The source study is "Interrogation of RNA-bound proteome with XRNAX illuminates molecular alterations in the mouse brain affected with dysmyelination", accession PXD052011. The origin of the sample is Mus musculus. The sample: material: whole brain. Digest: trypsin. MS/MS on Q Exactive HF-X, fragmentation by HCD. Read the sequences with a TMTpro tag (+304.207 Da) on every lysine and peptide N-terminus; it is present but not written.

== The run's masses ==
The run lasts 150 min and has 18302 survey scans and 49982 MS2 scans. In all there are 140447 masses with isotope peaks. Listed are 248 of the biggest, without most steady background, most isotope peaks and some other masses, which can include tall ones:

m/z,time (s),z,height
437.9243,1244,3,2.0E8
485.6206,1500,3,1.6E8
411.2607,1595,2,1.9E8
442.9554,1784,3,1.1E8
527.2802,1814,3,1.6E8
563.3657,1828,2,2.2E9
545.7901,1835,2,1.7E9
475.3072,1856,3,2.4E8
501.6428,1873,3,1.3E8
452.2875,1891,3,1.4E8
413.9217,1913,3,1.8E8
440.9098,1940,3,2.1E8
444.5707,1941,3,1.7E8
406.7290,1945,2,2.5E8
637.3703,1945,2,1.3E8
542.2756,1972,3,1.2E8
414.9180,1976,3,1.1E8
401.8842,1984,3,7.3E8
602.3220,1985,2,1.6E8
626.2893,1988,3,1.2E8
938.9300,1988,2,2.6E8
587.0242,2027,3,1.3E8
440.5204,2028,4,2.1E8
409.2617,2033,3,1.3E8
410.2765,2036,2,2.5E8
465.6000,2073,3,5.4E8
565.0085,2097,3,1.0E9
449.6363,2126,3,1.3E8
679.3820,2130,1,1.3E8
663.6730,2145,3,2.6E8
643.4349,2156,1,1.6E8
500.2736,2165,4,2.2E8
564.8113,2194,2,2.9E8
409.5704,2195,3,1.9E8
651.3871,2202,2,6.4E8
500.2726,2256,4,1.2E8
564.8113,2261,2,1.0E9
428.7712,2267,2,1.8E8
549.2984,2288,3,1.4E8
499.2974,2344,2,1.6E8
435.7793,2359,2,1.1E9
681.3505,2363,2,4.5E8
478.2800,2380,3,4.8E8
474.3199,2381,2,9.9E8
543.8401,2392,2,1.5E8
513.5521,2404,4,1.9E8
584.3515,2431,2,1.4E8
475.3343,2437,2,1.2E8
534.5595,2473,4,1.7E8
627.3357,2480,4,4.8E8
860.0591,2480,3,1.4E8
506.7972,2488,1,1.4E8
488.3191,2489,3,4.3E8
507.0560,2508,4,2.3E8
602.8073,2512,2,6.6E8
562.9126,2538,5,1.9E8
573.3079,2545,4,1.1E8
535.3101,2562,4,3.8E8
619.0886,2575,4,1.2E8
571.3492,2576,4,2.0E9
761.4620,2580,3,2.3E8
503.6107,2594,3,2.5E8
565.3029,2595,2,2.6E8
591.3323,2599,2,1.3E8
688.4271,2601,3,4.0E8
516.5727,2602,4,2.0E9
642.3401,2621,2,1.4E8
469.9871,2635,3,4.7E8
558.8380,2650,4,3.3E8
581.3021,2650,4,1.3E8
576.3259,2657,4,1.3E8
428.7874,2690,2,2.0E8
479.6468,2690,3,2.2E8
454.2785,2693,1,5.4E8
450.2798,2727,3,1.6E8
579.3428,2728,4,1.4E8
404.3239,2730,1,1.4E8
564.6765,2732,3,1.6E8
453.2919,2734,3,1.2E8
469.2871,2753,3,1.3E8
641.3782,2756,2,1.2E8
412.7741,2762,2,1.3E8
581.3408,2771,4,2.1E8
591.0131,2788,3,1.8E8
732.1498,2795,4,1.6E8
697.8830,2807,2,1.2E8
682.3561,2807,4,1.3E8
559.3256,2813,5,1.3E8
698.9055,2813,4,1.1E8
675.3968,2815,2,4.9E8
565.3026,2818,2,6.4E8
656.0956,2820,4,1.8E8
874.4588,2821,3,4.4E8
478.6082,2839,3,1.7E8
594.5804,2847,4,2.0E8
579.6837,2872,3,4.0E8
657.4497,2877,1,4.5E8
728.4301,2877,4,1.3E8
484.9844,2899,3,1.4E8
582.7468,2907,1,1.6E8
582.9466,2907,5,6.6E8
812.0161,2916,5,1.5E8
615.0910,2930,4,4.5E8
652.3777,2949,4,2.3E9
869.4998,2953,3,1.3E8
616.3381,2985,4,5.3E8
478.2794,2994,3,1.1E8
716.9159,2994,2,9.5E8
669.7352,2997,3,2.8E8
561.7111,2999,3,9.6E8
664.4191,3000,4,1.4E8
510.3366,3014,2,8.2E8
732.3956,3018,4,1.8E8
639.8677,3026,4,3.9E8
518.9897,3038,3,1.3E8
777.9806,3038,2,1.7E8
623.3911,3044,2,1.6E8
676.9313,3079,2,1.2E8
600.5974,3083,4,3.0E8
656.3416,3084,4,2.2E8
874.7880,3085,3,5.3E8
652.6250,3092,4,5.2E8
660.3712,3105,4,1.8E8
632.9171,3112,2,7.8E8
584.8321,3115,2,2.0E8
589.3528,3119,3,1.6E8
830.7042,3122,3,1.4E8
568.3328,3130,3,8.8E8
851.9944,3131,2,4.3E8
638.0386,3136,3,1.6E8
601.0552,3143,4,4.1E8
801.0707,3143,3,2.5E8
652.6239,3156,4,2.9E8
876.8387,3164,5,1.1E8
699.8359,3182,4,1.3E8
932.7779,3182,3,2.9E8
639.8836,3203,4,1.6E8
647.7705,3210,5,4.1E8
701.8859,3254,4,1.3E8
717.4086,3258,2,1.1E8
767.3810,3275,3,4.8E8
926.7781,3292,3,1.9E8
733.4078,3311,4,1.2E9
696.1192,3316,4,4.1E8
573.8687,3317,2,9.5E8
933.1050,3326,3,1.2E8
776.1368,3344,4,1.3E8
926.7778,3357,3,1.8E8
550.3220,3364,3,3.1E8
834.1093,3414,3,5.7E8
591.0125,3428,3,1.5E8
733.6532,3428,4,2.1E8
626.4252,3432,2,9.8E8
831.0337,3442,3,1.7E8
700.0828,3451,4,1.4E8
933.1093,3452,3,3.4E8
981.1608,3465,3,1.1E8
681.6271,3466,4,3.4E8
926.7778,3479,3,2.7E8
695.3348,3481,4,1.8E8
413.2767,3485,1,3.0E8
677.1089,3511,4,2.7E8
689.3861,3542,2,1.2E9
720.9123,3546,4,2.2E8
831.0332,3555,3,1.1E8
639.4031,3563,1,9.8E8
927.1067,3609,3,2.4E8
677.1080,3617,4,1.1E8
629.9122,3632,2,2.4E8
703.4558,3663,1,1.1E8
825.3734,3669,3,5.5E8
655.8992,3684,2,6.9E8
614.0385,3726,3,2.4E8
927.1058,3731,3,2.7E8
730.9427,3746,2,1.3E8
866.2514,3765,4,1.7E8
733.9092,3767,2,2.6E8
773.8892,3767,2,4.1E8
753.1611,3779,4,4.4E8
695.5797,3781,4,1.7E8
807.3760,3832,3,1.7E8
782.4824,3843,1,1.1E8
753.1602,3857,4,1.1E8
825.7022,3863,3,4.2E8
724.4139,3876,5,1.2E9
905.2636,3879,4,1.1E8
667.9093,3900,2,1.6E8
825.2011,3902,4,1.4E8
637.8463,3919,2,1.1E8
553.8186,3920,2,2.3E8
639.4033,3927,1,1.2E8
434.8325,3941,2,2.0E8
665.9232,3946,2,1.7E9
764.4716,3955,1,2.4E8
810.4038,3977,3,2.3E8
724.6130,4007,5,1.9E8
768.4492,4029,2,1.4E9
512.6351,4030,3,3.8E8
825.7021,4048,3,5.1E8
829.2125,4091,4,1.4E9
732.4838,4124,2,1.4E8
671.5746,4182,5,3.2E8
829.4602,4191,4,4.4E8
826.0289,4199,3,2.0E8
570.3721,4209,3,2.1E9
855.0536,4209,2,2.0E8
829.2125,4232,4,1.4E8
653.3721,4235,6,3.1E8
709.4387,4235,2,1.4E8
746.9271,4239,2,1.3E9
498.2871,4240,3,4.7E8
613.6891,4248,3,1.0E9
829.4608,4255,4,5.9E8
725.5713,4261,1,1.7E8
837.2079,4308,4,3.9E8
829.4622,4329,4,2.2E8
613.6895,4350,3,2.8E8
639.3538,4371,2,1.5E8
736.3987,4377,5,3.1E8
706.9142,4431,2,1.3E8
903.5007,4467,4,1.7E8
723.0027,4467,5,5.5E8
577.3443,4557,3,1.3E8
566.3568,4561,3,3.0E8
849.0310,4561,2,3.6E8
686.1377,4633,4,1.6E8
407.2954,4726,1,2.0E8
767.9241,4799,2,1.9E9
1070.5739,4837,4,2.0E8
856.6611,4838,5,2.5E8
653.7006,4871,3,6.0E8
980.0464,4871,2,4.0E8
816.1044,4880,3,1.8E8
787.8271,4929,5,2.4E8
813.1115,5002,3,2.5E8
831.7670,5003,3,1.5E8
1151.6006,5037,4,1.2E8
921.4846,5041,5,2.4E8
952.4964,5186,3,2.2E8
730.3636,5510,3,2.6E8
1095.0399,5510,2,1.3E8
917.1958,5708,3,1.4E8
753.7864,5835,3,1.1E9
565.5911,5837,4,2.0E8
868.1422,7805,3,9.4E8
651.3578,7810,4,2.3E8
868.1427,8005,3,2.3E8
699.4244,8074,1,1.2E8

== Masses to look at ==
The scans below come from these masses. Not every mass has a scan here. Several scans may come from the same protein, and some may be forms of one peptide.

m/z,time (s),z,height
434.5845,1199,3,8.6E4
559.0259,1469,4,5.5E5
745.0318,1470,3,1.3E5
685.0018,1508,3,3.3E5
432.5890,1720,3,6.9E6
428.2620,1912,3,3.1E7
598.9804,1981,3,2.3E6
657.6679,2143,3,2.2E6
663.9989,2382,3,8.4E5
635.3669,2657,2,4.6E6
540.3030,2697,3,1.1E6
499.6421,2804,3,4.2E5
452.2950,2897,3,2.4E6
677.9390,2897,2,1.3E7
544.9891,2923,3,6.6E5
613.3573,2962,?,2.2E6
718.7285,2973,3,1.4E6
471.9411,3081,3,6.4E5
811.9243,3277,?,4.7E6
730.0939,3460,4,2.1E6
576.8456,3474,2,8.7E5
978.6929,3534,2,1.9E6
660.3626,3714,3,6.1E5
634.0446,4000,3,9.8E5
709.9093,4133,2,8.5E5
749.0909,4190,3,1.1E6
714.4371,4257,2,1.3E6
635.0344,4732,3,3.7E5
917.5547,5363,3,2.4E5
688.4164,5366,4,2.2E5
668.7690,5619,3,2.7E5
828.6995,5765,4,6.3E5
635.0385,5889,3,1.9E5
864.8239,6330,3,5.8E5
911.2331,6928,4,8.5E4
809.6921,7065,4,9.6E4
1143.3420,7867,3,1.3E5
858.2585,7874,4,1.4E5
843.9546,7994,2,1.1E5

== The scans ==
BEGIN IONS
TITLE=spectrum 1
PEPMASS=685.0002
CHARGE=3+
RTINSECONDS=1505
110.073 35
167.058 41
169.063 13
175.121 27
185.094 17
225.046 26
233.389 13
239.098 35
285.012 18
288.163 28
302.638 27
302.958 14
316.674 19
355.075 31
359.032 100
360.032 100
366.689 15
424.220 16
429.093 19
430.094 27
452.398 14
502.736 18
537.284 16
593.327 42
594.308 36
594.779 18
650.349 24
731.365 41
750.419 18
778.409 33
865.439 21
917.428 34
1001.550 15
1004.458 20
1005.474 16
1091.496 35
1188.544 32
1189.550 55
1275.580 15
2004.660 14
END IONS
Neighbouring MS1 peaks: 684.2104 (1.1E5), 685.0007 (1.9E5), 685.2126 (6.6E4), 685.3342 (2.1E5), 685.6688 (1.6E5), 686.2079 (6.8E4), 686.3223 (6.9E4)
Fragment matches: y1 at 175.121 | y5 at 537.284 | y6 at 594.308 | y7 at 731.365 | y9 at 917.428 | y10 at 1004.458 | y10++ at 502.736 | y11 at 1091.496 | y12 at 1188.544 | y12++ at 594.779 | y13 at 1275.580 | b4 at 593.327 | b5 at 650.349 | b6 at 778.409 | b7 at 865.439 | Imm-H at 110.073
Peptide call: GSGSGQSPSSGQ[Deamidated]HGTGFGR (prob. 0.95)
From: Hornerin (HRNR, Q86YZ3, Homo sapiens), a common contaminant

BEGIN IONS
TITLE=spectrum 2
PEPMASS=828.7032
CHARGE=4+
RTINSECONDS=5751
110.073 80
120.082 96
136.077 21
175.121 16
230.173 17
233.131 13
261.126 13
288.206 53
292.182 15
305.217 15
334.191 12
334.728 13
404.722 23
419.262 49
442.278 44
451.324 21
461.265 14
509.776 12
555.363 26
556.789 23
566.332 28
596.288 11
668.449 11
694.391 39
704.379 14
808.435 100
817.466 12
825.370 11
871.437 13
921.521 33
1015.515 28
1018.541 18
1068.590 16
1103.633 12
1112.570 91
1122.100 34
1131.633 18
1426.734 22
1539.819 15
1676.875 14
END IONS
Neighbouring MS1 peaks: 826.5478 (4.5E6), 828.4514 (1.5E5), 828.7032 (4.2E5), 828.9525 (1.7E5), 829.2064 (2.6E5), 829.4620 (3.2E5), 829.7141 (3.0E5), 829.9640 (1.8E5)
Fragment matches: y1 at 175.121 | y2 at 288.206 | y9 at 1015.515 | y10 at 1112.570 | y10++ at 556.789 | y13 at 1426.734 | y14 at 1539.819 | y15 at 1676.875 | y21++ at 1122.100 | b1 at 419.262 | b2 at 566.332 | b3 at 694.391 | b4 at 808.435 | b5 at 921.521 | b6 at 1068.590 | Imm-H at 110.073 | Imm-F at 120.082 | intact tag at 305.217
Peptide call: NFQNIFPPSATLHLSNIPPSVAEEDLR isolated at M+1 (prob. 0.99)
From: Polypyrimidine tract-binding protein 2 (Ptbp2, Q91Z31)

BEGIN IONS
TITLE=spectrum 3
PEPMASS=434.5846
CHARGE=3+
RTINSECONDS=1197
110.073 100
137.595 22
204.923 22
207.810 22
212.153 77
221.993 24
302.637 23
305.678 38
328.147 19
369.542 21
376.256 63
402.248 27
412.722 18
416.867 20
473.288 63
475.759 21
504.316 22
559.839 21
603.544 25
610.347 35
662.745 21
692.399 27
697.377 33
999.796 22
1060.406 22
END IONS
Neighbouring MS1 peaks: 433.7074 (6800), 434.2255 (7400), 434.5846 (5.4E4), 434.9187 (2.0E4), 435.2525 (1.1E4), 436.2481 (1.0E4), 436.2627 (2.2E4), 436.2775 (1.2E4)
Fragment matches: y3 at 402.248 | y4 at 473.288 | y5 at 610.347 | y5++ at 305.678 | y6 at 697.377 | b1 at 376.256 | b2 at 504.316 | b4 at 692.399 | Imm-H at 110.073
Peptide call: AQTSHANLR (prob. 0.99)
From: Ribosome-binding protein 1 (Rrbp1, Q99PL5)

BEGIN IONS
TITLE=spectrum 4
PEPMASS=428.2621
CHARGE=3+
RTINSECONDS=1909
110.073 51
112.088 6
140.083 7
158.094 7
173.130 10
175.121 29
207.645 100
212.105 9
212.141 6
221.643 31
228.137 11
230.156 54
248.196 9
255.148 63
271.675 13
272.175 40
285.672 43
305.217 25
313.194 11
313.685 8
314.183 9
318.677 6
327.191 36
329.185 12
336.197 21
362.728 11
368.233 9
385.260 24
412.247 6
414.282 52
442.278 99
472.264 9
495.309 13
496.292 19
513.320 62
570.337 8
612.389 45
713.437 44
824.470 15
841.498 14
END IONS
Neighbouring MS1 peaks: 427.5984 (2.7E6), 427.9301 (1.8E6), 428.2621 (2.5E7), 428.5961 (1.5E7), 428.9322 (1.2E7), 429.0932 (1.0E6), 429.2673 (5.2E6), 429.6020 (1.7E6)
Fragment matches: y1 at 175.121 | y2 at 272.175 | y3 at 385.260 | y4 at 513.320 | y5 at 612.389 | y6 at 713.437 | y7 at 841.498 | b1 at 442.278 | b1++ at 221.643 | b2 at 570.337 | b2++ at 285.672 | b3++ at 336.197 | y1-NH3 at 158.094 | y2-NH3 at 255.148 | y3-NH3 at 368.233 | y4-H2O at 495.309 | y4-NH3 at 496.292 | y7-NH3 at 824.470 | y7-H2O++ at 412.247 | b3-H2O++ at 327.191 | a1 at 414.282 | int VQ at 228.137 | int QTV at 329.185 | Imm-H at 110.073 | Imm-R-NH3 at 112.088 | intact tag at 305.217
Peptide call: HQTVQLPR (prob. 0.99)
From: Polypyrimidine tract-binding protein 2 (Ptbp2, Q91Z31)

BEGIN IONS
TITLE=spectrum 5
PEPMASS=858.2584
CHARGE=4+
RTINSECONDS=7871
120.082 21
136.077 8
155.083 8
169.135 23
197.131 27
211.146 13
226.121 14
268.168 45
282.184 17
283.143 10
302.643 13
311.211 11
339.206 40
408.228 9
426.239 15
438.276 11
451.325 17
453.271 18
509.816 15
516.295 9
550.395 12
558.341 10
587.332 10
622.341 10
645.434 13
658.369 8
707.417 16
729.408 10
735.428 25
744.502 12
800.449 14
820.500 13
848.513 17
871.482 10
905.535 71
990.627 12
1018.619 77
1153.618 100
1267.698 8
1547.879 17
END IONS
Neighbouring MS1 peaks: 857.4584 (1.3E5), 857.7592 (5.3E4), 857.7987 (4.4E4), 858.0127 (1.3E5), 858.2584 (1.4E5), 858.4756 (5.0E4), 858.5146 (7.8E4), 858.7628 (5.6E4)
Fragment matches: y6 at 516.295 | y7 at 587.332 | y8 at 658.369 | y9 at 729.408 | y10 at 800.449 | y11 at 871.482 | y14 at 1153.618 | y18 at 1547.879 | b3 at 622.341 | b4 at 735.428 | b5 at 848.513 | b6 at 905.535 | b7 at 1018.619 | a7 at 990.627 | int PG at 155.083 | int PV-CO at 169.135 | int PV at 197.131 | int LP at 211.146 | int PGA at 226.121 | int GLP at 268.168 | int PLA at 282.184 | int PNA at 283.143 | int PVAA at 339.206 | int PGALS at 426.239 | int PVAAV at 438.276
Peptide call: ETSLLGLPVAAVPGALSPLAIPNAAAAAAAAAAGR isolated at M+2 (prob. 0.90)
From: a variant or close relative of Polypyrimidine tract-binding protein 2 (Ptbp2, Q91Z31)

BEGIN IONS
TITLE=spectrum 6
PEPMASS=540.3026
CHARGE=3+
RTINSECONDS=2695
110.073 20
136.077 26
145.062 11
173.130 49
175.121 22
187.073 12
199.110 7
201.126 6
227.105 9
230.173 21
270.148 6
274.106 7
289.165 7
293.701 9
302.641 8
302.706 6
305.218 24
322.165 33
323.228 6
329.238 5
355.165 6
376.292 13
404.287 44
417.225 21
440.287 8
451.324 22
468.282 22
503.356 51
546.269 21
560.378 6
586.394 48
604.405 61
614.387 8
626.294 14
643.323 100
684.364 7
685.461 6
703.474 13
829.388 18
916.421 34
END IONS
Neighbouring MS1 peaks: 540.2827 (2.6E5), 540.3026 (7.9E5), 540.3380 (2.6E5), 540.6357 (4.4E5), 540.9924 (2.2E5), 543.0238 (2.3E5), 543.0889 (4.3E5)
Fragment matches: y1 at 175.121 | y2 at 289.165 | y3 at 417.225 | y4 at 546.269 | y5 at 643.323 | y5++ at 322.165 | y7 at 829.388 | y8 at 916.421 | b1 at 404.287 | b2 at 503.356 | b3 at 604.405 | b4 at 703.474 | y5-NH3 at 626.294 | b3-H2O at 586.394 | b4-H2O at 685.461 | a1 at 376.292 | int SG at 145.062 | int VT-CO at 173.130 | int GE at 187.073 | int EP-CO at 199.110 | int VT at 201.126 | int EP at 227.105 | int SGE at 274.106 | int PEQ at 355.165 | intact tag at 305.218
Peptide call: VVTVSGEPEQNR (prob. 0.99)
From: RNA-binding protein Nova-1 (Nova1, Q9JKN6)

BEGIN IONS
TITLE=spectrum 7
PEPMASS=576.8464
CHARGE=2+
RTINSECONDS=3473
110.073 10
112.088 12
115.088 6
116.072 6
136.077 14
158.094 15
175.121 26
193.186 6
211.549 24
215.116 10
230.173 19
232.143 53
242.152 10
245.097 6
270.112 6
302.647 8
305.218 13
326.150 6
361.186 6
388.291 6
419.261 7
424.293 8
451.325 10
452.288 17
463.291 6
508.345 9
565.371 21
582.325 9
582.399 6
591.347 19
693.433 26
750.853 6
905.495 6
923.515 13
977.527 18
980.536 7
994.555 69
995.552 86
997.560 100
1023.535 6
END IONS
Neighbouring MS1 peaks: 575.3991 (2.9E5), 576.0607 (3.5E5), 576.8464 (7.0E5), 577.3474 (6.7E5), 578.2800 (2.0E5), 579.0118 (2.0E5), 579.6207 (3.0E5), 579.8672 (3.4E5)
Fragment matches: y1 at 175.121 | y2 at 232.143 | y3 at 361.186 | b1 at 452.288 | b2 at 565.371 | b3 at 693.433 | y1-NH3 at 158.094 | y2-NH3 at 215.116 | a1 at 424.293 | Imm-R-NH3 at 112.088 | intact tag at 305.218
Peptide call: FLQVEGR (prob. 0.98)
From: DNA topoisomerase 3-beta-1 (Top3b, Q9Z321)

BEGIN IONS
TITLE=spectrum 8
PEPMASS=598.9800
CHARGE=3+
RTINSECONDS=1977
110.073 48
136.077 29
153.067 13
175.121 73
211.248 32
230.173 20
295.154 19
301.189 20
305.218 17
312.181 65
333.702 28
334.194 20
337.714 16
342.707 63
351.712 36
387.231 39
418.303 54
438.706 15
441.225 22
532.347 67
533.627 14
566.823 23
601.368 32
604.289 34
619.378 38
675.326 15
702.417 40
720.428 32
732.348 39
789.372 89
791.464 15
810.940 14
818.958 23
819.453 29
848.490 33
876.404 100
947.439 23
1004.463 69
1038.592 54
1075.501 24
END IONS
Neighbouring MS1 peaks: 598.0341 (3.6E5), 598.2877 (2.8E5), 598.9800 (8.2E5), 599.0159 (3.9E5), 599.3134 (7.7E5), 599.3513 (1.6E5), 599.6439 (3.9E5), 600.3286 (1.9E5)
Fragment matches: y1 at 175.121 | y2 at 312.181 | y3 at 441.225 | y4 at 604.289 | y5 at 675.326 | y6 at 732.348 | y7 at 789.372 | y8 at 876.404 | y8++ at 438.706 | y9 at 947.439 | y10 at 1004.463 | y11 at 1075.501 | b1 at 418.303 | b2 at 532.347 | b3 at 619.378 | b4 at 720.428 | b5 at 791.464 | b6 at 848.490 | y2-NH3 at 295.154 | b3-H2O at 601.368 | b4-H2O at 702.417 | Imm-H at 110.073 | Imm-Y at 136.077 | intact tag at 305.218
Peptide call: LNSTAGASGGAYEHR (prob. 0.99)
From: Heterogeneous nuclear ribonucleoprotein H (Hnrnph1, O35737)

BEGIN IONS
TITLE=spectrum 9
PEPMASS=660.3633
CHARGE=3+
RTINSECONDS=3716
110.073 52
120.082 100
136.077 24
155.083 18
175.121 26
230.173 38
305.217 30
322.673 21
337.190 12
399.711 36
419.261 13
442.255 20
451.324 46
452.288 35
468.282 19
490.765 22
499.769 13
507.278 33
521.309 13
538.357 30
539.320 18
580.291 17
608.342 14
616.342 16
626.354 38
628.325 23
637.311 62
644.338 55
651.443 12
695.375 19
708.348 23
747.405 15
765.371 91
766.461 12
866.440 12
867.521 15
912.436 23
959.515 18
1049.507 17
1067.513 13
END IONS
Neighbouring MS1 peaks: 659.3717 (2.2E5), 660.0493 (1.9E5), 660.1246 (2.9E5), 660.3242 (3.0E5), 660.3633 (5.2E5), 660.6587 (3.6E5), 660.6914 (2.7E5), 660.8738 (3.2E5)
Fragment matches: y1 at 175.121 | y9 at 959.515 | y12++ at 644.338 | b1 at 419.261 | Imm-H at 110.073 | Imm-F at 120.082
Peptide call: NSWNTISFHTGAALR (prob. 0.45)
From: Contactin-associated protein 1 (Cntnap1, O54991), if the peptide is right

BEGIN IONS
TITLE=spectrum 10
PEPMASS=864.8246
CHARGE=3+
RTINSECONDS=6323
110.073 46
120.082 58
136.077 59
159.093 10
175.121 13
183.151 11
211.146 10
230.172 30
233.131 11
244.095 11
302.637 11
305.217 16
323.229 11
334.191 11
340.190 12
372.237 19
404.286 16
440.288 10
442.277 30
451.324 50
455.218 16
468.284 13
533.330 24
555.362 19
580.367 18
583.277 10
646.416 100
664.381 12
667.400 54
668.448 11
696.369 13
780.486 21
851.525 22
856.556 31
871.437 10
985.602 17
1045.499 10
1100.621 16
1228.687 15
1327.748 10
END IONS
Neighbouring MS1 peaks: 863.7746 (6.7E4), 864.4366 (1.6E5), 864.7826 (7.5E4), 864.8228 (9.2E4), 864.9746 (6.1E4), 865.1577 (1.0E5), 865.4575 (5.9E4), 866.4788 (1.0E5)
Fragment matches: y1 at 451.324 | y2 at 580.367 | y3 at 667.400 | y4 at 780.486 | y5 at 851.525 | b1 at 404.286 | b2 at 533.330 | b3 at 646.416 | b5 at 856.556 | b6 at 985.602 | b7 at 1100.621 | b8 at 1228.687 | b9 at 1327.748 | int LP-CO at 183.151 | int LP at 211.146 | int DQ at 244.095 | int ELP at 340.190 | int PLED at 455.218 | int PLEDQ at 583.277 | intact tag at 305.217
Peptide call: VELPLEDQVGDLEALSEK (prob. 0.99)
From: A-kinase anchor protein 12 (Akap12, Q9WTQ5)

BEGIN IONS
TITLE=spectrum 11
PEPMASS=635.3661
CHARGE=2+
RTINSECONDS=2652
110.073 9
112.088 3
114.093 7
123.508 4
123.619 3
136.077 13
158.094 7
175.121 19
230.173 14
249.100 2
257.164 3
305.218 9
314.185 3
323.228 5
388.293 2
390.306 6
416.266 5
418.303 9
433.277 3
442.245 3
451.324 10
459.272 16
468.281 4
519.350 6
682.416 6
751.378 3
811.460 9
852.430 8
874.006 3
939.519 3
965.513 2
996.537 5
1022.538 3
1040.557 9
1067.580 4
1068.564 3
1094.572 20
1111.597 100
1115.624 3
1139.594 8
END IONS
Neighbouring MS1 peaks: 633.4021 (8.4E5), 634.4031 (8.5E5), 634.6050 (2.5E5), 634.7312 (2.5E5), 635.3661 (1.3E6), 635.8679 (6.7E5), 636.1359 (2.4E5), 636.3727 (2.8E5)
Fragment matches: y1 at 175.121 | y4 at 459.272 | y6 at 751.378 | y7 at 852.430 | b1 at 418.303 | b2 at 519.350 | b3 at 682.416 | b4 at 811.460 | b5 at 939.519 | b6 at 996.537 | y1-NH3 at 158.094 | y2-NH3 at 257.164 | y3-NH3 at 314.185 | y4-NH3 at 442.245 | a1 at 390.306 | Imm-R-NH3 at 112.088 | Imm-Y at 136.077 | intact tag at 305.218
Peptide call: ITYEQGVR (prob. 0.99)
From: RNA-binding protein Nova-1 (Nova1, Q9JKN6)

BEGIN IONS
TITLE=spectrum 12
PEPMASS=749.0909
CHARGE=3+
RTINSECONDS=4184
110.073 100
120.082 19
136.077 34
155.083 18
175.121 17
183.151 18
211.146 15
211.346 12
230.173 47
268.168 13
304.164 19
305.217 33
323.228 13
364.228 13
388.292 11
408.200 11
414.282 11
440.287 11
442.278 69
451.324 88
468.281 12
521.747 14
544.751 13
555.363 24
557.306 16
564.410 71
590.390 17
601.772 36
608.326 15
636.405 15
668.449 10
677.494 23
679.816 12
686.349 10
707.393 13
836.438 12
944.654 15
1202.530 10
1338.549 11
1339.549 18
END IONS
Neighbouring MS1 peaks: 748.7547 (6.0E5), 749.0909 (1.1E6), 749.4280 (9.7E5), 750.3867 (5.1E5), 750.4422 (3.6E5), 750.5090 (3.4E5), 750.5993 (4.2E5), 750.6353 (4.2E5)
Fragment matches: y1 at 451.324 | y2 at 564.410 | y3 at 677.494 | y6 at 944.654 | b1 at 442.278 | b2 at 557.306 | b3 at 686.349 | b4++ at 408.200 | b7++ at 544.751 | b8 at 1202.530 | b8++ at 601.772 | b10++ at 679.816 | a1 at 414.282 | int GP at 155.083 | int PL-CO at 183.151 | int PL at 211.146 | int GPL at 268.168 | Imm-H at 110.073 | intact tag at 305.217
Peptide call: HN[Deamidated]EETGDNVGPLIIK (prob. 0.99)
From: CDGSH iron-sulfur domain-containing protein 1 (Cisd1, Q91WS0)

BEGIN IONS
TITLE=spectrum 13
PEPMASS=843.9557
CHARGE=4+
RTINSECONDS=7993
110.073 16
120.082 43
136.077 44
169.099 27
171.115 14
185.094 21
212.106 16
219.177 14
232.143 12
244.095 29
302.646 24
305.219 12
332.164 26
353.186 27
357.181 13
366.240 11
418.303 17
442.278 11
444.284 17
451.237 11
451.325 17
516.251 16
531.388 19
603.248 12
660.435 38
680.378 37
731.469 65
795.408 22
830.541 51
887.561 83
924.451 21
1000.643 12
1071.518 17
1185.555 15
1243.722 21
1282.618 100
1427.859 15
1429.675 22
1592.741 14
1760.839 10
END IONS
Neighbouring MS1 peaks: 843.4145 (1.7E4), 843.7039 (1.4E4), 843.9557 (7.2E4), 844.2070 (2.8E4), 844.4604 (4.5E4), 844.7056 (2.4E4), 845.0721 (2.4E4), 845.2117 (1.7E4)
Fragment matches: y2 at 232.143 | y6 at 680.378 | y7 at 795.408 | y8 at 924.451 | y9 at 1071.518 | y10 at 1185.555 | y11 at 1282.618 | y12 at 1429.675 | y13 at 1592.741 | y15 at 1760.839 | b1 at 418.303 | b2 at 531.388 | b3 at 660.435 | b4 at 731.469 | b5 at 830.541 | b6 at 887.561 | b7 at 1000.643 | b9 at 1243.722 | b11 at 1427.859 | int AP at 169.099 | int AV at 171.115 | int PS at 185.094 | int PN at 212.106 | int QD at 244.095 | int PAY at 332.164 | int APSP at 353.186 | int LQD at 357.181 | int PSPAY at 516.251 | int PNFED at 603.248 | Imm-F at 120.082 | Imm-Y at 136.077 | intact tag at 305.219
Peptide call: ILEAVGLQDIAPSPAYFPNFEDSTLFGR isolated at M+1 (prob. 0.99)
From: SURP and G-patch domain-containing protein 2 (Sugp2, Q8CH09)

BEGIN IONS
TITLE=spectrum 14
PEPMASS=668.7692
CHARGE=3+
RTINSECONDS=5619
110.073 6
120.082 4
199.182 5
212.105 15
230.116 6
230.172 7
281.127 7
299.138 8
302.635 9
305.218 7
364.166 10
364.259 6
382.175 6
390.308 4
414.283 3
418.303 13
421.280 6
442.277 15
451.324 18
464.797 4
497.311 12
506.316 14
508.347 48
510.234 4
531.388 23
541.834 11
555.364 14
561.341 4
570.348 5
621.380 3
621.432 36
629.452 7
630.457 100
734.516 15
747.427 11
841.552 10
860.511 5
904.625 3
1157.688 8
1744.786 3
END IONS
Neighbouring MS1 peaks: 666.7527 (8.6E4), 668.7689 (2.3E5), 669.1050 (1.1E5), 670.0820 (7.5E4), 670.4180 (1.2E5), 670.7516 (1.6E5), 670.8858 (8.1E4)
Fragment matches: y1 at 451.324 | y2 at 508.347 | y3 at 621.432 | y4 at 734.516 | y6 at 904.625 | b1 at 418.303 | b2 at 531.388 | b3 at 630.457 | b5 at 841.552 | b9 at 1157.688 | a1 at 390.308 | int PN at 212.105 | int TAG at 230.116 | int PNS-H2O at 281.127 | int PNS at 299.138 | intact tag at 305.218
Peptide call: LIVPNSTAGLIIGK (prob. 0.50); or IIVPNSTAGLIIGK (prob. 0.50)
From: RNA-binding protein Nova-1 (Nova1, Q9JKN6) (or a close relative)

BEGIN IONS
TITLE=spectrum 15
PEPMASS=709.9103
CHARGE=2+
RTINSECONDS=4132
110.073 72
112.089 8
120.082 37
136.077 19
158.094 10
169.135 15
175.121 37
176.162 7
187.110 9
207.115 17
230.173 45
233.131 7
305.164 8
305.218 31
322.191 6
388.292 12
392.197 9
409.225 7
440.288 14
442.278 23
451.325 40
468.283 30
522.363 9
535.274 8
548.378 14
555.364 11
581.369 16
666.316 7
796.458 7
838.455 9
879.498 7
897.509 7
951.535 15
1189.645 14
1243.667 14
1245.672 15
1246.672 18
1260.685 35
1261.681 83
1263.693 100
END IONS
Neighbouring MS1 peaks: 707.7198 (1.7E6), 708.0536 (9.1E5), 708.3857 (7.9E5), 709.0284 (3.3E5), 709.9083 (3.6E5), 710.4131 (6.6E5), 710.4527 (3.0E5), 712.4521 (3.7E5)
Fragment matches: y1 at 175.121 | y2 at 322.191 | y3 at 409.225 | y7 at 838.455 | y8 at 951.535 | b1 at 468.283 | b2 at 581.369 | b4 at 796.458 | b5 at 897.509 | y1-NH3 at 158.094 | y2-NH3 at 305.164 | y3-NH3 at 392.197 | b5-H2O at 879.498 | a1 at 440.288 | Imm-R-NH3 at 112.089 | Imm-F at 120.082 | Imm-Y at 136.077 | intact tag at 305.218
Peptide call: YLQSTISFR (prob. 0.99)
From: DNA topoisomerase 3-beta-1 (Top3b, Q9Z321)

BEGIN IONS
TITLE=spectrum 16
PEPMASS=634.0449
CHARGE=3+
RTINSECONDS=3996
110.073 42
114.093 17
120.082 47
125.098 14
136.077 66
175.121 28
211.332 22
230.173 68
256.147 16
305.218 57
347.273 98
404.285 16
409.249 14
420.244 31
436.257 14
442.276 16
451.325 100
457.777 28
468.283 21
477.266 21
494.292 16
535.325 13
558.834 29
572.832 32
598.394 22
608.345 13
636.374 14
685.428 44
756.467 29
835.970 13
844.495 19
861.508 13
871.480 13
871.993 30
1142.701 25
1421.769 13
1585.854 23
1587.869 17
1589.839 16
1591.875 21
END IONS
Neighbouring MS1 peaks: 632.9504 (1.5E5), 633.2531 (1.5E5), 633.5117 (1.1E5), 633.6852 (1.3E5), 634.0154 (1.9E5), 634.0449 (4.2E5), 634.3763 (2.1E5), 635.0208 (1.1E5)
Fragment matches: y1 at 451.325 | y2 at 598.394 | y3 at 685.428 | y4 at 756.467 | b7++ at 572.832 | b8++ at 608.345 | b5-NH3 at 844.495 | Imm-F at 120.082 | intact tag at 305.218
Peptide call: REGITPWASFK (prob. 0.99)
From: A-kinase anchor protein 12 (Akap12, Q9WTQ5)

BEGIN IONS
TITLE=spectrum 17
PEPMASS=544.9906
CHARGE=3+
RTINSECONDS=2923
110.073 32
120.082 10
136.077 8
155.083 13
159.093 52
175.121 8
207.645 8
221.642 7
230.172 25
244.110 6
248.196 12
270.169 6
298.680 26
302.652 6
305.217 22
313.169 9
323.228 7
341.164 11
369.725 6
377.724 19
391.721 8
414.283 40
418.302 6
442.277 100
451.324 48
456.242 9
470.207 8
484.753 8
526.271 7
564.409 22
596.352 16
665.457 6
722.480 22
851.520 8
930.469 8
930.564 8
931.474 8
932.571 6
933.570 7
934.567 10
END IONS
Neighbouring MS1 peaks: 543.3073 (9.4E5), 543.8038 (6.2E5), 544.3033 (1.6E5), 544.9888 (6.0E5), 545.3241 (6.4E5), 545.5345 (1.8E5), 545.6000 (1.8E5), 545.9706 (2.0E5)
Fragment matches: y1 at 451.324 | y2 at 564.409 | y3 at 665.457 | y4 at 722.480 | y5 at 851.520 | b1 at 442.277 | b1++ at 221.642 | b2++ at 270.169 | b3 at 596.352 | b3++ at 298.680 | b4++ at 391.721 | b5++ at 456.242 | b6++ at 484.753 | b7-H2O++ at 526.271 | a1 at 414.283 | int PG at 155.083 | int GW at 244.110 | int PGW at 341.164 | int PGWQ[Deamidated] at 470.207 | Imm-H at 110.073 | Imm-W at 159.093 | intact tag at 305.217
Peptide call: HPGWQ[Deamidated]GTLK (prob. 0.99)
From: Bile salt-activated lipase (Cel, Q64285)

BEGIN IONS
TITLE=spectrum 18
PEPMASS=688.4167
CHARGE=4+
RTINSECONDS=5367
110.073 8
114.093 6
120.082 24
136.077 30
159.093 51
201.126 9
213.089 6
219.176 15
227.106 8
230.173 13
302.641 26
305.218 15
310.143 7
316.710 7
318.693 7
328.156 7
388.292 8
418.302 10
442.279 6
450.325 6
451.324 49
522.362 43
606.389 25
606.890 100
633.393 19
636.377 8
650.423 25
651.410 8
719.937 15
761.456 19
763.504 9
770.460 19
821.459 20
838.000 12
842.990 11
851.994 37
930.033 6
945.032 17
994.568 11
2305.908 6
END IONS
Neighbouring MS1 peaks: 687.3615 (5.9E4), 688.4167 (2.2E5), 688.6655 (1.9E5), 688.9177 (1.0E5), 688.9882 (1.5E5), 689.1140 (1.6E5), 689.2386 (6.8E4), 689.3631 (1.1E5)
Fragment matches: y1 at 451.324 | y2 at 522.362 | y3 at 650.423 | y4 at 763.504 | b1 at 418.302 | b3 at 633.393 | b5++ at 606.890 | b7++ at 719.937 | b8++ at 770.460 | b9++ at 851.994 | b10++ at 945.032 | b11++ at 994.568 | b8-H2O++ at 761.456 | b9-H2O++ at 842.990 | int PE at 227.106 | int PET-H2O at 310.143 | int PET at 328.156 | Imm-F at 120.082 | Imm-Y at 136.077 | Imm-W at 159.093 | intact tag at 305.218
Peptide call: IQSFKPETYWVLQAK (prob. 0.99)
From: DNA topoisomerase 3-beta-1 (Top3b, Q9Z321)

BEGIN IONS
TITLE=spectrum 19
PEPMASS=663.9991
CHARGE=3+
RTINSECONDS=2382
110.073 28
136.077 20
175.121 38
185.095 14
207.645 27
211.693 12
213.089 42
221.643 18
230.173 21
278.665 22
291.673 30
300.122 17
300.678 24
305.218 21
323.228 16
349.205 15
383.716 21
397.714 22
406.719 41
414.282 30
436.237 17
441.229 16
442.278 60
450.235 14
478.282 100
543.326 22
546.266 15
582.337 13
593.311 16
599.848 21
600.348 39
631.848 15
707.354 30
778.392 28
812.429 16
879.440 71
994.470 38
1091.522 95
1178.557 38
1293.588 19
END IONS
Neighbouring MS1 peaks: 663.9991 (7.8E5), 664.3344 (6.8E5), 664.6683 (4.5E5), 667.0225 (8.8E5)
Fragment matches: y1 at 175.121 | y4 at 478.282 | y5 at 593.311 | y6 at 707.354 | y7 at 778.392 | y8 at 879.440 | y9 at 994.470 | y10 at 1091.522 | y10++ at 546.266 | y11 at 1178.557 | y12 at 1293.588 | b1 at 442.278 | b1++ at 221.643 | b2 at 543.326 | b3 at 600.348 | b3++ at 300.678 | b4++ at 349.205 | b5 at 812.429 | b5++ at 406.719 | b6++ at 450.235 | b3-H2O at 582.337 | b3-H2O++ at 291.673 | b5-H2O++ at 397.714 | b6-H2O++ at 441.229 | a1 at 414.282 | int SP at 185.095 | int PN[Deamidated] at 213.089 | int PN[Deamidated]S at 300.122 | Imm-H at 110.073 | intact tag at 305.218
Peptide call: HTGPN[Deamidated]SPDTANDGFVR (prob. 0.99)
From: Heterogeneous nuclear ribonucleoprotein H (Hnrnph1, O35737) (or a close relative)

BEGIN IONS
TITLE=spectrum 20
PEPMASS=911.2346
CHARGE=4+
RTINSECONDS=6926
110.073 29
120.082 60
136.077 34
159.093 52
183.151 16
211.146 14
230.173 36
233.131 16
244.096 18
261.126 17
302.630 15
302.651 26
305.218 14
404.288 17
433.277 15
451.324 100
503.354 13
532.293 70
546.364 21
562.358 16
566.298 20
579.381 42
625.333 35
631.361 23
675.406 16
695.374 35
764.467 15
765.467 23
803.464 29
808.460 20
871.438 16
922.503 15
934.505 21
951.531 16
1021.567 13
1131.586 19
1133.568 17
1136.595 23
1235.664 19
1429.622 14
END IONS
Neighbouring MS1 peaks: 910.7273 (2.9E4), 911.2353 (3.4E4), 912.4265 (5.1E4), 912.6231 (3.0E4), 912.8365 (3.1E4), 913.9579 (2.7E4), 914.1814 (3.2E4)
Fragment matches: y1 at 451.324 | y2 at 579.381 | y3 at 765.467 | y5 at 951.531 | b1 at 433.277 | b2 at 546.364 | b3 at 675.406 | b4 at 803.464 | b5 at 934.505 | y2-NH3 at 562.358 | b7-H2O at 1131.586 | Imm-W at 159.093 | intact tag at 305.218
Peptide call: QIEQMQSLISDAEERGEQALQDAWQK isolated at M+2 (prob. 0.85)

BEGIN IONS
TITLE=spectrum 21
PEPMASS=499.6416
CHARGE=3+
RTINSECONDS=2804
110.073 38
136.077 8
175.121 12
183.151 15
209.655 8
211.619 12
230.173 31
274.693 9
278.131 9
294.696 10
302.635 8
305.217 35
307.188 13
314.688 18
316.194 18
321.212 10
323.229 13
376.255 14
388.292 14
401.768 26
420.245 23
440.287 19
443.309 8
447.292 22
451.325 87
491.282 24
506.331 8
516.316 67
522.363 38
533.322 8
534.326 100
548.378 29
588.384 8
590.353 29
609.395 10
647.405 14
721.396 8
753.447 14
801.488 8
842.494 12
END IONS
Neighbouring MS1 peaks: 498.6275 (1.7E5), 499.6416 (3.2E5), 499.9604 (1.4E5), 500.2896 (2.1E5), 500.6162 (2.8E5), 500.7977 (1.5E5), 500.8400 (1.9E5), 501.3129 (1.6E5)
Fragment matches: y1 at 451.325 | y2 at 522.363 | y3 at 609.395 | y5 at 753.447 | b1 at 376.255 | b2 at 447.292 | b3 at 534.326 | b6 at 801.488 | b3-H2O at 516.316 | a3 at 506.331 | intact tag at 305.217
Peptide call: AASPLGSSAK (prob. 0.99)
From: a variant or close relative of Ribosome-binding protein 1 (Rrbp1, Q99PL5)

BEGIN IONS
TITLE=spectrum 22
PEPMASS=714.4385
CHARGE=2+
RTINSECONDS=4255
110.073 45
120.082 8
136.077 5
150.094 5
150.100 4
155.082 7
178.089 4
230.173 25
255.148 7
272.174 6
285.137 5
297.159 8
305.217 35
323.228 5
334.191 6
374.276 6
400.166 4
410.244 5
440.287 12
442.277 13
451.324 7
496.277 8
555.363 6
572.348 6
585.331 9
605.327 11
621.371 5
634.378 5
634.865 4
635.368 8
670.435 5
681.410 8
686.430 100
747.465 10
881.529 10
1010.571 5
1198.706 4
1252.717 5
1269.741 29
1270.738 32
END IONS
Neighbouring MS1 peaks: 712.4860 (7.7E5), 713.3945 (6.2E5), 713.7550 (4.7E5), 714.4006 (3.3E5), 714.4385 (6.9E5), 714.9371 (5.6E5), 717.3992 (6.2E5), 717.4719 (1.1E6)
Fragment matches: y2 at 272.174 | y6 at 681.410 | y8 at 881.529 | y9 at 1010.571 | b3 at 634.378 | b4 at 747.465 | y2-NH3 at 255.148 | intact tag at 305.217
Peptide call: LESLPAQLPR (prob. 0.90)
From: Oligodendrocyte-myelin glycoprotein (Omg, Q63912)

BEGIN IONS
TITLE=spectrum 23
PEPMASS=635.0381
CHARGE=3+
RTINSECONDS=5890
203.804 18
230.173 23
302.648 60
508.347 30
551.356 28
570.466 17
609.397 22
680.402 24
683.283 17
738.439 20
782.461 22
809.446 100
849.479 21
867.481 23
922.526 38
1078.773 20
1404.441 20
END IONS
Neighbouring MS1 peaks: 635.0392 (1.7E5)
Fragment matches: -
Peptide call: no reliable match

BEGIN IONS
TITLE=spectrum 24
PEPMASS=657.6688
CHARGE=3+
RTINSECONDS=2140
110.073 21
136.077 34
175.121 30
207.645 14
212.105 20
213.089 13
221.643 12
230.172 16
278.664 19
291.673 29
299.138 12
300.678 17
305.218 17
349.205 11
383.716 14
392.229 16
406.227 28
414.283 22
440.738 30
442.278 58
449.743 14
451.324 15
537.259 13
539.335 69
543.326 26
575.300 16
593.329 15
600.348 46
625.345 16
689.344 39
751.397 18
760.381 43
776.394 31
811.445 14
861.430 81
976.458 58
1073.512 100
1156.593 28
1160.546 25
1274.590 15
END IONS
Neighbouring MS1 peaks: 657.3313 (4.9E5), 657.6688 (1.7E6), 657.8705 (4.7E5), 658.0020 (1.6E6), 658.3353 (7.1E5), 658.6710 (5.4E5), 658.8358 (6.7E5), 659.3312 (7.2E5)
Against scan 19, the neutral mass is about 18.99 Da lighter. Shared peaks include scan 19's b1, b1++, b2, b3, b3++, b4++ and y1. Moved by the same mass: that scan's y12 to 1274.590.
Fragment matches: y1 at 175.121 | y5 at 575.300 | y6 at 689.344 | y7 at 760.381 | y8 at 861.430 | y9 at 976.458 | y10 at 1073.512 | y10++ at 537.259 | y11 at 1160.546 | y12 at 1274.590 | b1 at 442.278 | b1++ at 221.643 | b2 at 543.326 | b3 at 600.348 | b3++ at 300.678 | b4++ at 349.205 | b5 at 811.445 | b5++ at 406.227 | b6++ at 449.743 | b3-H2O++ at 291.673 | b6-H2O++ at 440.738 | a1 at 414.283 | int PN at 212.105 | int PD at 213.089 | int PNS at 299.138 | Imm-H at 110.073 | intact tag at 305.218
Peptide call: HTGPNSPDTAND[Dehydrated]GFVR (prob. 0.80)
From: Heterogeneous nuclear ribonucleoprotein H (Hnrnph1, O35737) (or a close relative), if the peptide is right

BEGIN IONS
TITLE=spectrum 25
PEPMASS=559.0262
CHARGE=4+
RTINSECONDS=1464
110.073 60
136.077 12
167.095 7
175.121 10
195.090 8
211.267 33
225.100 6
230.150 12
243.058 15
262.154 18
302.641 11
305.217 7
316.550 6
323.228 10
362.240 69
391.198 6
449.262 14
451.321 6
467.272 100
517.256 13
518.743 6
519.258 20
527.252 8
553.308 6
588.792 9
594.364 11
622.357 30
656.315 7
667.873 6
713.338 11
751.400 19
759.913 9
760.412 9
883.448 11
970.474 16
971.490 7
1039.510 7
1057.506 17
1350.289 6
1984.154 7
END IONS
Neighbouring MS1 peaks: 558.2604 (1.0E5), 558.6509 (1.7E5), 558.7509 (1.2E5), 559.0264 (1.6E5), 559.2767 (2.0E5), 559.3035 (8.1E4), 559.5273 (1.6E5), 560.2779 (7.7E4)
Fragment matches: y1 at 175.121 | y2 at 262.154 | y3 at 391.198 | y4 at 519.258 | y5 at 656.315 | y6 at 713.338 | y8 at 883.448 | y9 at 970.474 | y10 at 1057.506 | b1 at 362.240 | b3 at 622.357 | b4 at 751.400 | b8 at 1039.510 | b9++ at 588.792 | a3 at 594.364 | int GH-CO at 167.095 | int GH at 195.090 | int HS at 225.100 | Imm-H at 110.073 | Imm-Y at 136.077 | intact tag at 305.217
Peptide call: GPYESGSGHSSGLGHQESR (prob. 0.99)
From: Hornerin (HRNR, Q86YZ3, Homo sapiens), a common contaminant

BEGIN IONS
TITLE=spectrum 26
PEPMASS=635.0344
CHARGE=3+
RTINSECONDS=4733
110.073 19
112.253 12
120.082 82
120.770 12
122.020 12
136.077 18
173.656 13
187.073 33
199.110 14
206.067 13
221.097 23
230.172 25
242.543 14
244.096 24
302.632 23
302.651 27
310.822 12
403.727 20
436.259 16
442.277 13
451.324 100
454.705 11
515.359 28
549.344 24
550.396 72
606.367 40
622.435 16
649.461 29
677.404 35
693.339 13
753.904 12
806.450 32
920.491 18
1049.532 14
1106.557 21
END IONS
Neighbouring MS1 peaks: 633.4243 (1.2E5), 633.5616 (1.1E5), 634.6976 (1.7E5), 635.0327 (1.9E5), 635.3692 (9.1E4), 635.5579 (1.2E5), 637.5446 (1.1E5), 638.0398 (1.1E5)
Fragment matches: y1 at 451.324 | y2 at 550.396 | y3 at 649.461 | b1 at 436.259 | b2 at 549.344 | b3 at 606.367 | b4 at 677.404 | b5 at 806.450 | b7 at 920.491 | b8 at 1049.532 | b9 at 1106.557 | int EG at 187.073 | int EGG at 244.096 | Imm-F at 120.082
Peptide call: MLGAEGGEGFVVK isolated at M+1 (prob. 0.99)
From: Heterogeneous nuclear ribonucleoprotein H (Hnrnph1, O35737)

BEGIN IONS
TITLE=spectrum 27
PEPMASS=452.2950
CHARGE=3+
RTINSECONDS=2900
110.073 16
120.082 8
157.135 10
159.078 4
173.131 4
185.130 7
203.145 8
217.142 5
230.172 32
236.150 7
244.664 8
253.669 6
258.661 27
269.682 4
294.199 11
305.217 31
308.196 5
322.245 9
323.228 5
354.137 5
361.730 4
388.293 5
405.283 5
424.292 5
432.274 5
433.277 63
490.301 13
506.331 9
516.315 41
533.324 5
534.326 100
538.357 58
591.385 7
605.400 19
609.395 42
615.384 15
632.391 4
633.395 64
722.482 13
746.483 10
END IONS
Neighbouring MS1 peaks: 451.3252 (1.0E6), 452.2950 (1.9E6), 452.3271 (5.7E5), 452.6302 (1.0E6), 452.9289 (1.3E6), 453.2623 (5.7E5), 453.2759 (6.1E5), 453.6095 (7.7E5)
Fragment matches: y2 at 538.357 | y2++ at 269.682 | y3 at 609.395 | y4 at 722.482 | b1 at 433.277 | b2 at 534.326 | b3 at 633.395 | b4 at 746.483 | y3-H2O at 591.385 | b2-H2O at 516.315 | b3-H2O at 615.384 | a1 at 405.283 | a2 at 506.331 | a3 at 605.400 | int LA-CO at 157.135 | int AS at 159.078 | int LA at 185.130 | intact tag at 305.217
Peptide call: QTVLASK (prob. 0.95)
From: Eukaryotic translation initiation factor 3 subunit C (Eif3c, Q8R1B4)

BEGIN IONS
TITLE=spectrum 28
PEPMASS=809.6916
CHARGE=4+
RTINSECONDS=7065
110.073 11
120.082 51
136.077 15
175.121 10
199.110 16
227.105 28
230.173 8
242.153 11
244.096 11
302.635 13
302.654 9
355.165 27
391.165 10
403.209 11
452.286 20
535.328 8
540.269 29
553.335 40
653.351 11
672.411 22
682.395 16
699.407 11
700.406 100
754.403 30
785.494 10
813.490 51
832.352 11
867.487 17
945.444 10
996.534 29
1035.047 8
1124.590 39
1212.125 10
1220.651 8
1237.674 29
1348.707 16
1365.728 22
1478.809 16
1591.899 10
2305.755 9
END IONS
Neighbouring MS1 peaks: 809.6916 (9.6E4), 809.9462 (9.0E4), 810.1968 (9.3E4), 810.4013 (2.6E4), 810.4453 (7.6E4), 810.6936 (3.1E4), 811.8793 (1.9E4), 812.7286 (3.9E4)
Fragment matches: y1 at 175.121 | y3 at 403.209 | y4 at 540.269 | y5 at 653.351 | y6 at 754.403 | y7 at 867.487 | y8 at 996.534 | y9 at 1124.590 | y10 at 1237.674 | y11 at 1365.728 | y12 at 1478.809 | y13 at 1591.899 | y17++ at 1035.047 | y20++ at 1212.125 | b1 at 452.286 | b2 at 553.335 | b3 at 700.406 | b4 at 813.490 | y10-NH3 at 1220.651 | y11-NH3 at 1348.707 | b2-H2O at 535.328 | b3-H2O at 682.395 | a3 at 672.411 | a4 at 785.494 | int PE-CO at 199.110 | int PE at 227.105 | int QL at 242.153 | int DQ at 244.096 | int PEQ at 355.165 | int FDQ at 391.165 | Imm-H at 110.073 | Imm-F at 120.082
Peptide call: FTFIPEQSFDQLLQLQEITLHNNR (prob. 0.99)
From: Oligodendrocyte-myelin glycoprotein (Omg, Q63912)

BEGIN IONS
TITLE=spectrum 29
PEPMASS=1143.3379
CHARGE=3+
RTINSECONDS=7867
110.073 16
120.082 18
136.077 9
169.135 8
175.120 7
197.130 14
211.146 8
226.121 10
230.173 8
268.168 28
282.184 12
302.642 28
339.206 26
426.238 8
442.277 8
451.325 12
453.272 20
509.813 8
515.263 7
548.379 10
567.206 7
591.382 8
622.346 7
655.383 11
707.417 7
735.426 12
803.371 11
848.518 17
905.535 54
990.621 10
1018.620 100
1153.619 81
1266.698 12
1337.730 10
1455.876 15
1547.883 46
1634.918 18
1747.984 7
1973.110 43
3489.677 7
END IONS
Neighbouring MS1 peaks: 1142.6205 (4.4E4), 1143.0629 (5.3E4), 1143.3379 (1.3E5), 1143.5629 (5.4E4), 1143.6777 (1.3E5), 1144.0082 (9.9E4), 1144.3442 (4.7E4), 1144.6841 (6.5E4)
Fragment matches: y1 at 175.120 | y14 at 1153.619 | y15 at 1266.698 | y16 at 1337.730 | y18 at 1547.883 | y19 at 1634.918 | y20 at 1747.984 | y23 at 1973.110 | b3 at 622.346 | b4 at 735.426 | b5 at 848.518 | b6 at 905.535 | b7 at 1018.620 | b12 at 1455.876 | a7 at 990.621 | int PV-CO at 169.135 | int PV at 197.130 | int LP at 211.146 | int PGA at 226.121 | int GLP at 268.168 | int PLA at 282.184 | int PVAA at 339.206 | int PGALS at 426.238
Peptide call: ETSLLGLPVAAVPGALSPLAIPNAAAAAAAAAAGR (prob. 0.90)
From: a variant or close relative of Polypyrimidine tract-binding protein 2 (Ptbp2, Q91Z31)

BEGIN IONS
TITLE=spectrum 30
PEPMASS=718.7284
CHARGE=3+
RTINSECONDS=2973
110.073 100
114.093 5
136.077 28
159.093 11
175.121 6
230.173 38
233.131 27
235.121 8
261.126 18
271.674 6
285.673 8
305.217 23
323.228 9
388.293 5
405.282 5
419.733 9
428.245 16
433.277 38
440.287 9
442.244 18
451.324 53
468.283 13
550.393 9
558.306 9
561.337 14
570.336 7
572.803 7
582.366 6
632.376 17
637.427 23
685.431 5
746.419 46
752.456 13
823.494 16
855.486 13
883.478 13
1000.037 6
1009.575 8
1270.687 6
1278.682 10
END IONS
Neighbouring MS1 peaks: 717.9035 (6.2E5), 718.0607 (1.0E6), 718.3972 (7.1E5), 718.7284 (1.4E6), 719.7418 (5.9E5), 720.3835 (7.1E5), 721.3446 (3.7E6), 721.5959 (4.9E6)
Fragment matches: y1 at 451.324 | y2 at 550.393 | y3 at 637.427 | y4 at 752.456 | y5 at 823.494 | y6 at 1009.575 | b1 at 433.277 | b2 at 561.337 | b3 at 632.376 | b4 at 746.419 | b5 at 883.478 | b5++ at 442.244 | a1 at 405.282 | a5 at 855.486 | int PY-CO at 233.131 | int HP at 235.121 | int PY at 261.126 | Imm-H at 110.073 | Imm-Y at 136.077 | Imm-W at 159.093 | intact tag at 305.217
Peptide call: QQANHPYWADSVK isolated at M+2 (prob. 0.99)
From: DNA topoisomerase 3-beta-1 (Top3b, Q9Z321)

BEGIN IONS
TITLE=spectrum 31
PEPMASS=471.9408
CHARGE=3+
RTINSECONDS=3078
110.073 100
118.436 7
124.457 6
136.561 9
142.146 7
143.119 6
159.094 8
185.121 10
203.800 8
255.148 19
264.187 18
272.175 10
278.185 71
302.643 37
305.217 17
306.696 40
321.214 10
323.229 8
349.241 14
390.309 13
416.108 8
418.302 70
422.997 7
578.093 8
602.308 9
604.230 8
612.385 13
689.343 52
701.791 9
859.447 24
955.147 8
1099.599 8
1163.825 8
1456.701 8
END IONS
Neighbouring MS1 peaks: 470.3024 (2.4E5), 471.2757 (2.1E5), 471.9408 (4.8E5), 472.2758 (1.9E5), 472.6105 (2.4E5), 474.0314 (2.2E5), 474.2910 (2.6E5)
Fragment matches: y2 at 272.175 | y5 at 602.308 | y6 at 689.343 | y8 at 859.447 | b1 at 418.302 | b2++ at 278.185 | b3 at 612.385 | b3++ at 306.696 | y2-NH3 at 255.148 | a1 at 390.309 | Imm-H at 110.073 | Imm-W at 159.094 | intact tag at 305.217
Peptide call: LHGISGWSPR (prob. 0.99)
From: Contactin-associated protein 1 (Cntnap1, O54991)

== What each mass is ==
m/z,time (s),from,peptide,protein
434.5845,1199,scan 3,AQTSHANLR,Rrbp1
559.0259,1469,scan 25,GPYESGSGHSSGLGHQESR,"HRNR of Homo sapiens, a contaminant"
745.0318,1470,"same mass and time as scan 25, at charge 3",GPYESGSGHSSGLGHQESR,"HRNR of Homo sapiens, a contaminant"
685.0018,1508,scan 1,GSGSGQSPSSGQ[Deamidated]HGTGFGR,"HRNR of Homo sapiens, a contaminant"
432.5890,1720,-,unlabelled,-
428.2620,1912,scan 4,HQTVQLPR,Ptbp2
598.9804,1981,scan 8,LNSTAGASGGAYEHR,Hnrnph1
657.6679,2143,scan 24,HTGPNSPDTAND[Dehydrated]GFVR (uncertain),"Hnrnph1 (or a close relative), if the peptide is right"
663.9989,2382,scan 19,HTGPN[Deamidated]SPDTANDGFVR,Hnrnph1 (or a close relative)
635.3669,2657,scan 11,ITYEQGVR,Nova1
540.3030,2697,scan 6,VVTVSGEPEQNR,Nova1
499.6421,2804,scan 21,AASPLGSSAK,a variant or close relative of Rrbp1
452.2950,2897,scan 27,QTVLASK,Eif3c
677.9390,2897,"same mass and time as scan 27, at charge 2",QTVLASK,Eif3c
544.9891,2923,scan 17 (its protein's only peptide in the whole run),HPGWQ[Deamidated]GTLK,Cel (rests on one peptide)
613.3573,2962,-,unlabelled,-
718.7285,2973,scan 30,QQANHPYWADSVK isolated at M+2,Top3b
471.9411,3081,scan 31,LHGISGWSPR,Cntnap1
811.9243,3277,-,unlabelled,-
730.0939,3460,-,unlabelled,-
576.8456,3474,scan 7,FLQVEGR,Top3b
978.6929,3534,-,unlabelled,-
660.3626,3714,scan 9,NSWNTISFHTGAALR (only a guess),"Cntnap1, if the peptide is right"
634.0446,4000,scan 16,REGITPWASFK,Akap12
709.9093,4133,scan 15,YLQSTISFR,Top3b
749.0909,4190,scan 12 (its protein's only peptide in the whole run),HN[Deamidated]EETGDNVGPLIIK,Cisd1 (rests on one peptide)
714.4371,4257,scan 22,LESLPAQLPR,Omg
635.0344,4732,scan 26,MLGAEGGEGFVVK isolated at M+1,Hnrnph1
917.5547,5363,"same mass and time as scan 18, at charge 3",IQSFKPETYWVLQAK,Top3b
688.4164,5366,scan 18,IQSFKPETYWVLQAK,Top3b
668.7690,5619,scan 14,LIVPNSTAGLIIGK (I or L uncertain),Nova1 (or a close relative)
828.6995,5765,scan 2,NFQNIFPPSATLHLSNIPPSVAEEDLR isolated at M+1,Ptbp2
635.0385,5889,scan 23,unlabelled,-
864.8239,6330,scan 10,VELPLEDQVGDLEALSEK,Akap12
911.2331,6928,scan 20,QIEQMQSLISDAEERGEQALQDAWQK isolated at M+2,-
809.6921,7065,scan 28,FTFIPEQSFDQLLQLQEITLHNNR,Omg
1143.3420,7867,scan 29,ETSLLGLPVAAVPGALSPLAIPNAAAAAAAAAAGR,a variant or close relative of Ptbp2
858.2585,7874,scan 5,ETSLLGLPVAAVPGALSPLAIPNAAAAAAAAAAGR isolated at M+2,a variant or close relative of Ptbp2
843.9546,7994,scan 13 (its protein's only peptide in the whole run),ILEAVGLQDIAPSPAYFPNFEDSTLFGR isolated at M+1,Sugp2 (rests on one peptide)

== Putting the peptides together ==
- Scans 1 and 25: 2 peptides of Hornerin (HRNR, Q86YZ3, Homo sapiens), a common contaminant. These scans cover residues 430-448 and 572-590 of its 2850 residues.
- Scans 2, 4, 5 and 29: 3 peptides of Polypyrimidine tract-binding protein 2 (Ptbp2, Q91Z31) or of its close relatives.
- Scans 3 and 21: 2 peptides of Ribosome-binding protein 1 (Rrbp1, Q99PL5) or of its close relatives.
- Scans 6, 11 and 14: 3 peptides of RNA-binding protein Nova-1 (Nova1, Q9JKN6). These scans cover residues 176-189, 220-231 and 492-499 of its 507 residues. 1 of the peptides could also come from a close relative.
- Scans 7, 15, 18 and 30: 4 peptides of DNA topoisomerase 3-beta-1 (Top3b, Q9Z321). These scans cover residues 101-107, 232-246, 356-368 and 426-434 of its 862 residues.
- Scans 8, 19 and 26: 3 peptides of Heterogeneous nuclear ribonucleoprotein H (Hnrnph1, O35737). These scans cover residues 2-14, 99-114 and 361-375 of its 449 residues. 1 of the peptides could also come from a close relative. Scan 24 may belong here too.
- Scans 10 and 16: 2 peptides of A-kinase anchor protein 12 (Akap12, Q9WTQ5). These scans cover residues 356-373 and 590-600 of its 1684 residues.
- Scans 22 and 28: 2 peptides of Oligodendrocyte-myelin glycoprotein (Omg, Q63912). These scans cover residues 90-99 and 203-226 of its 440 residues.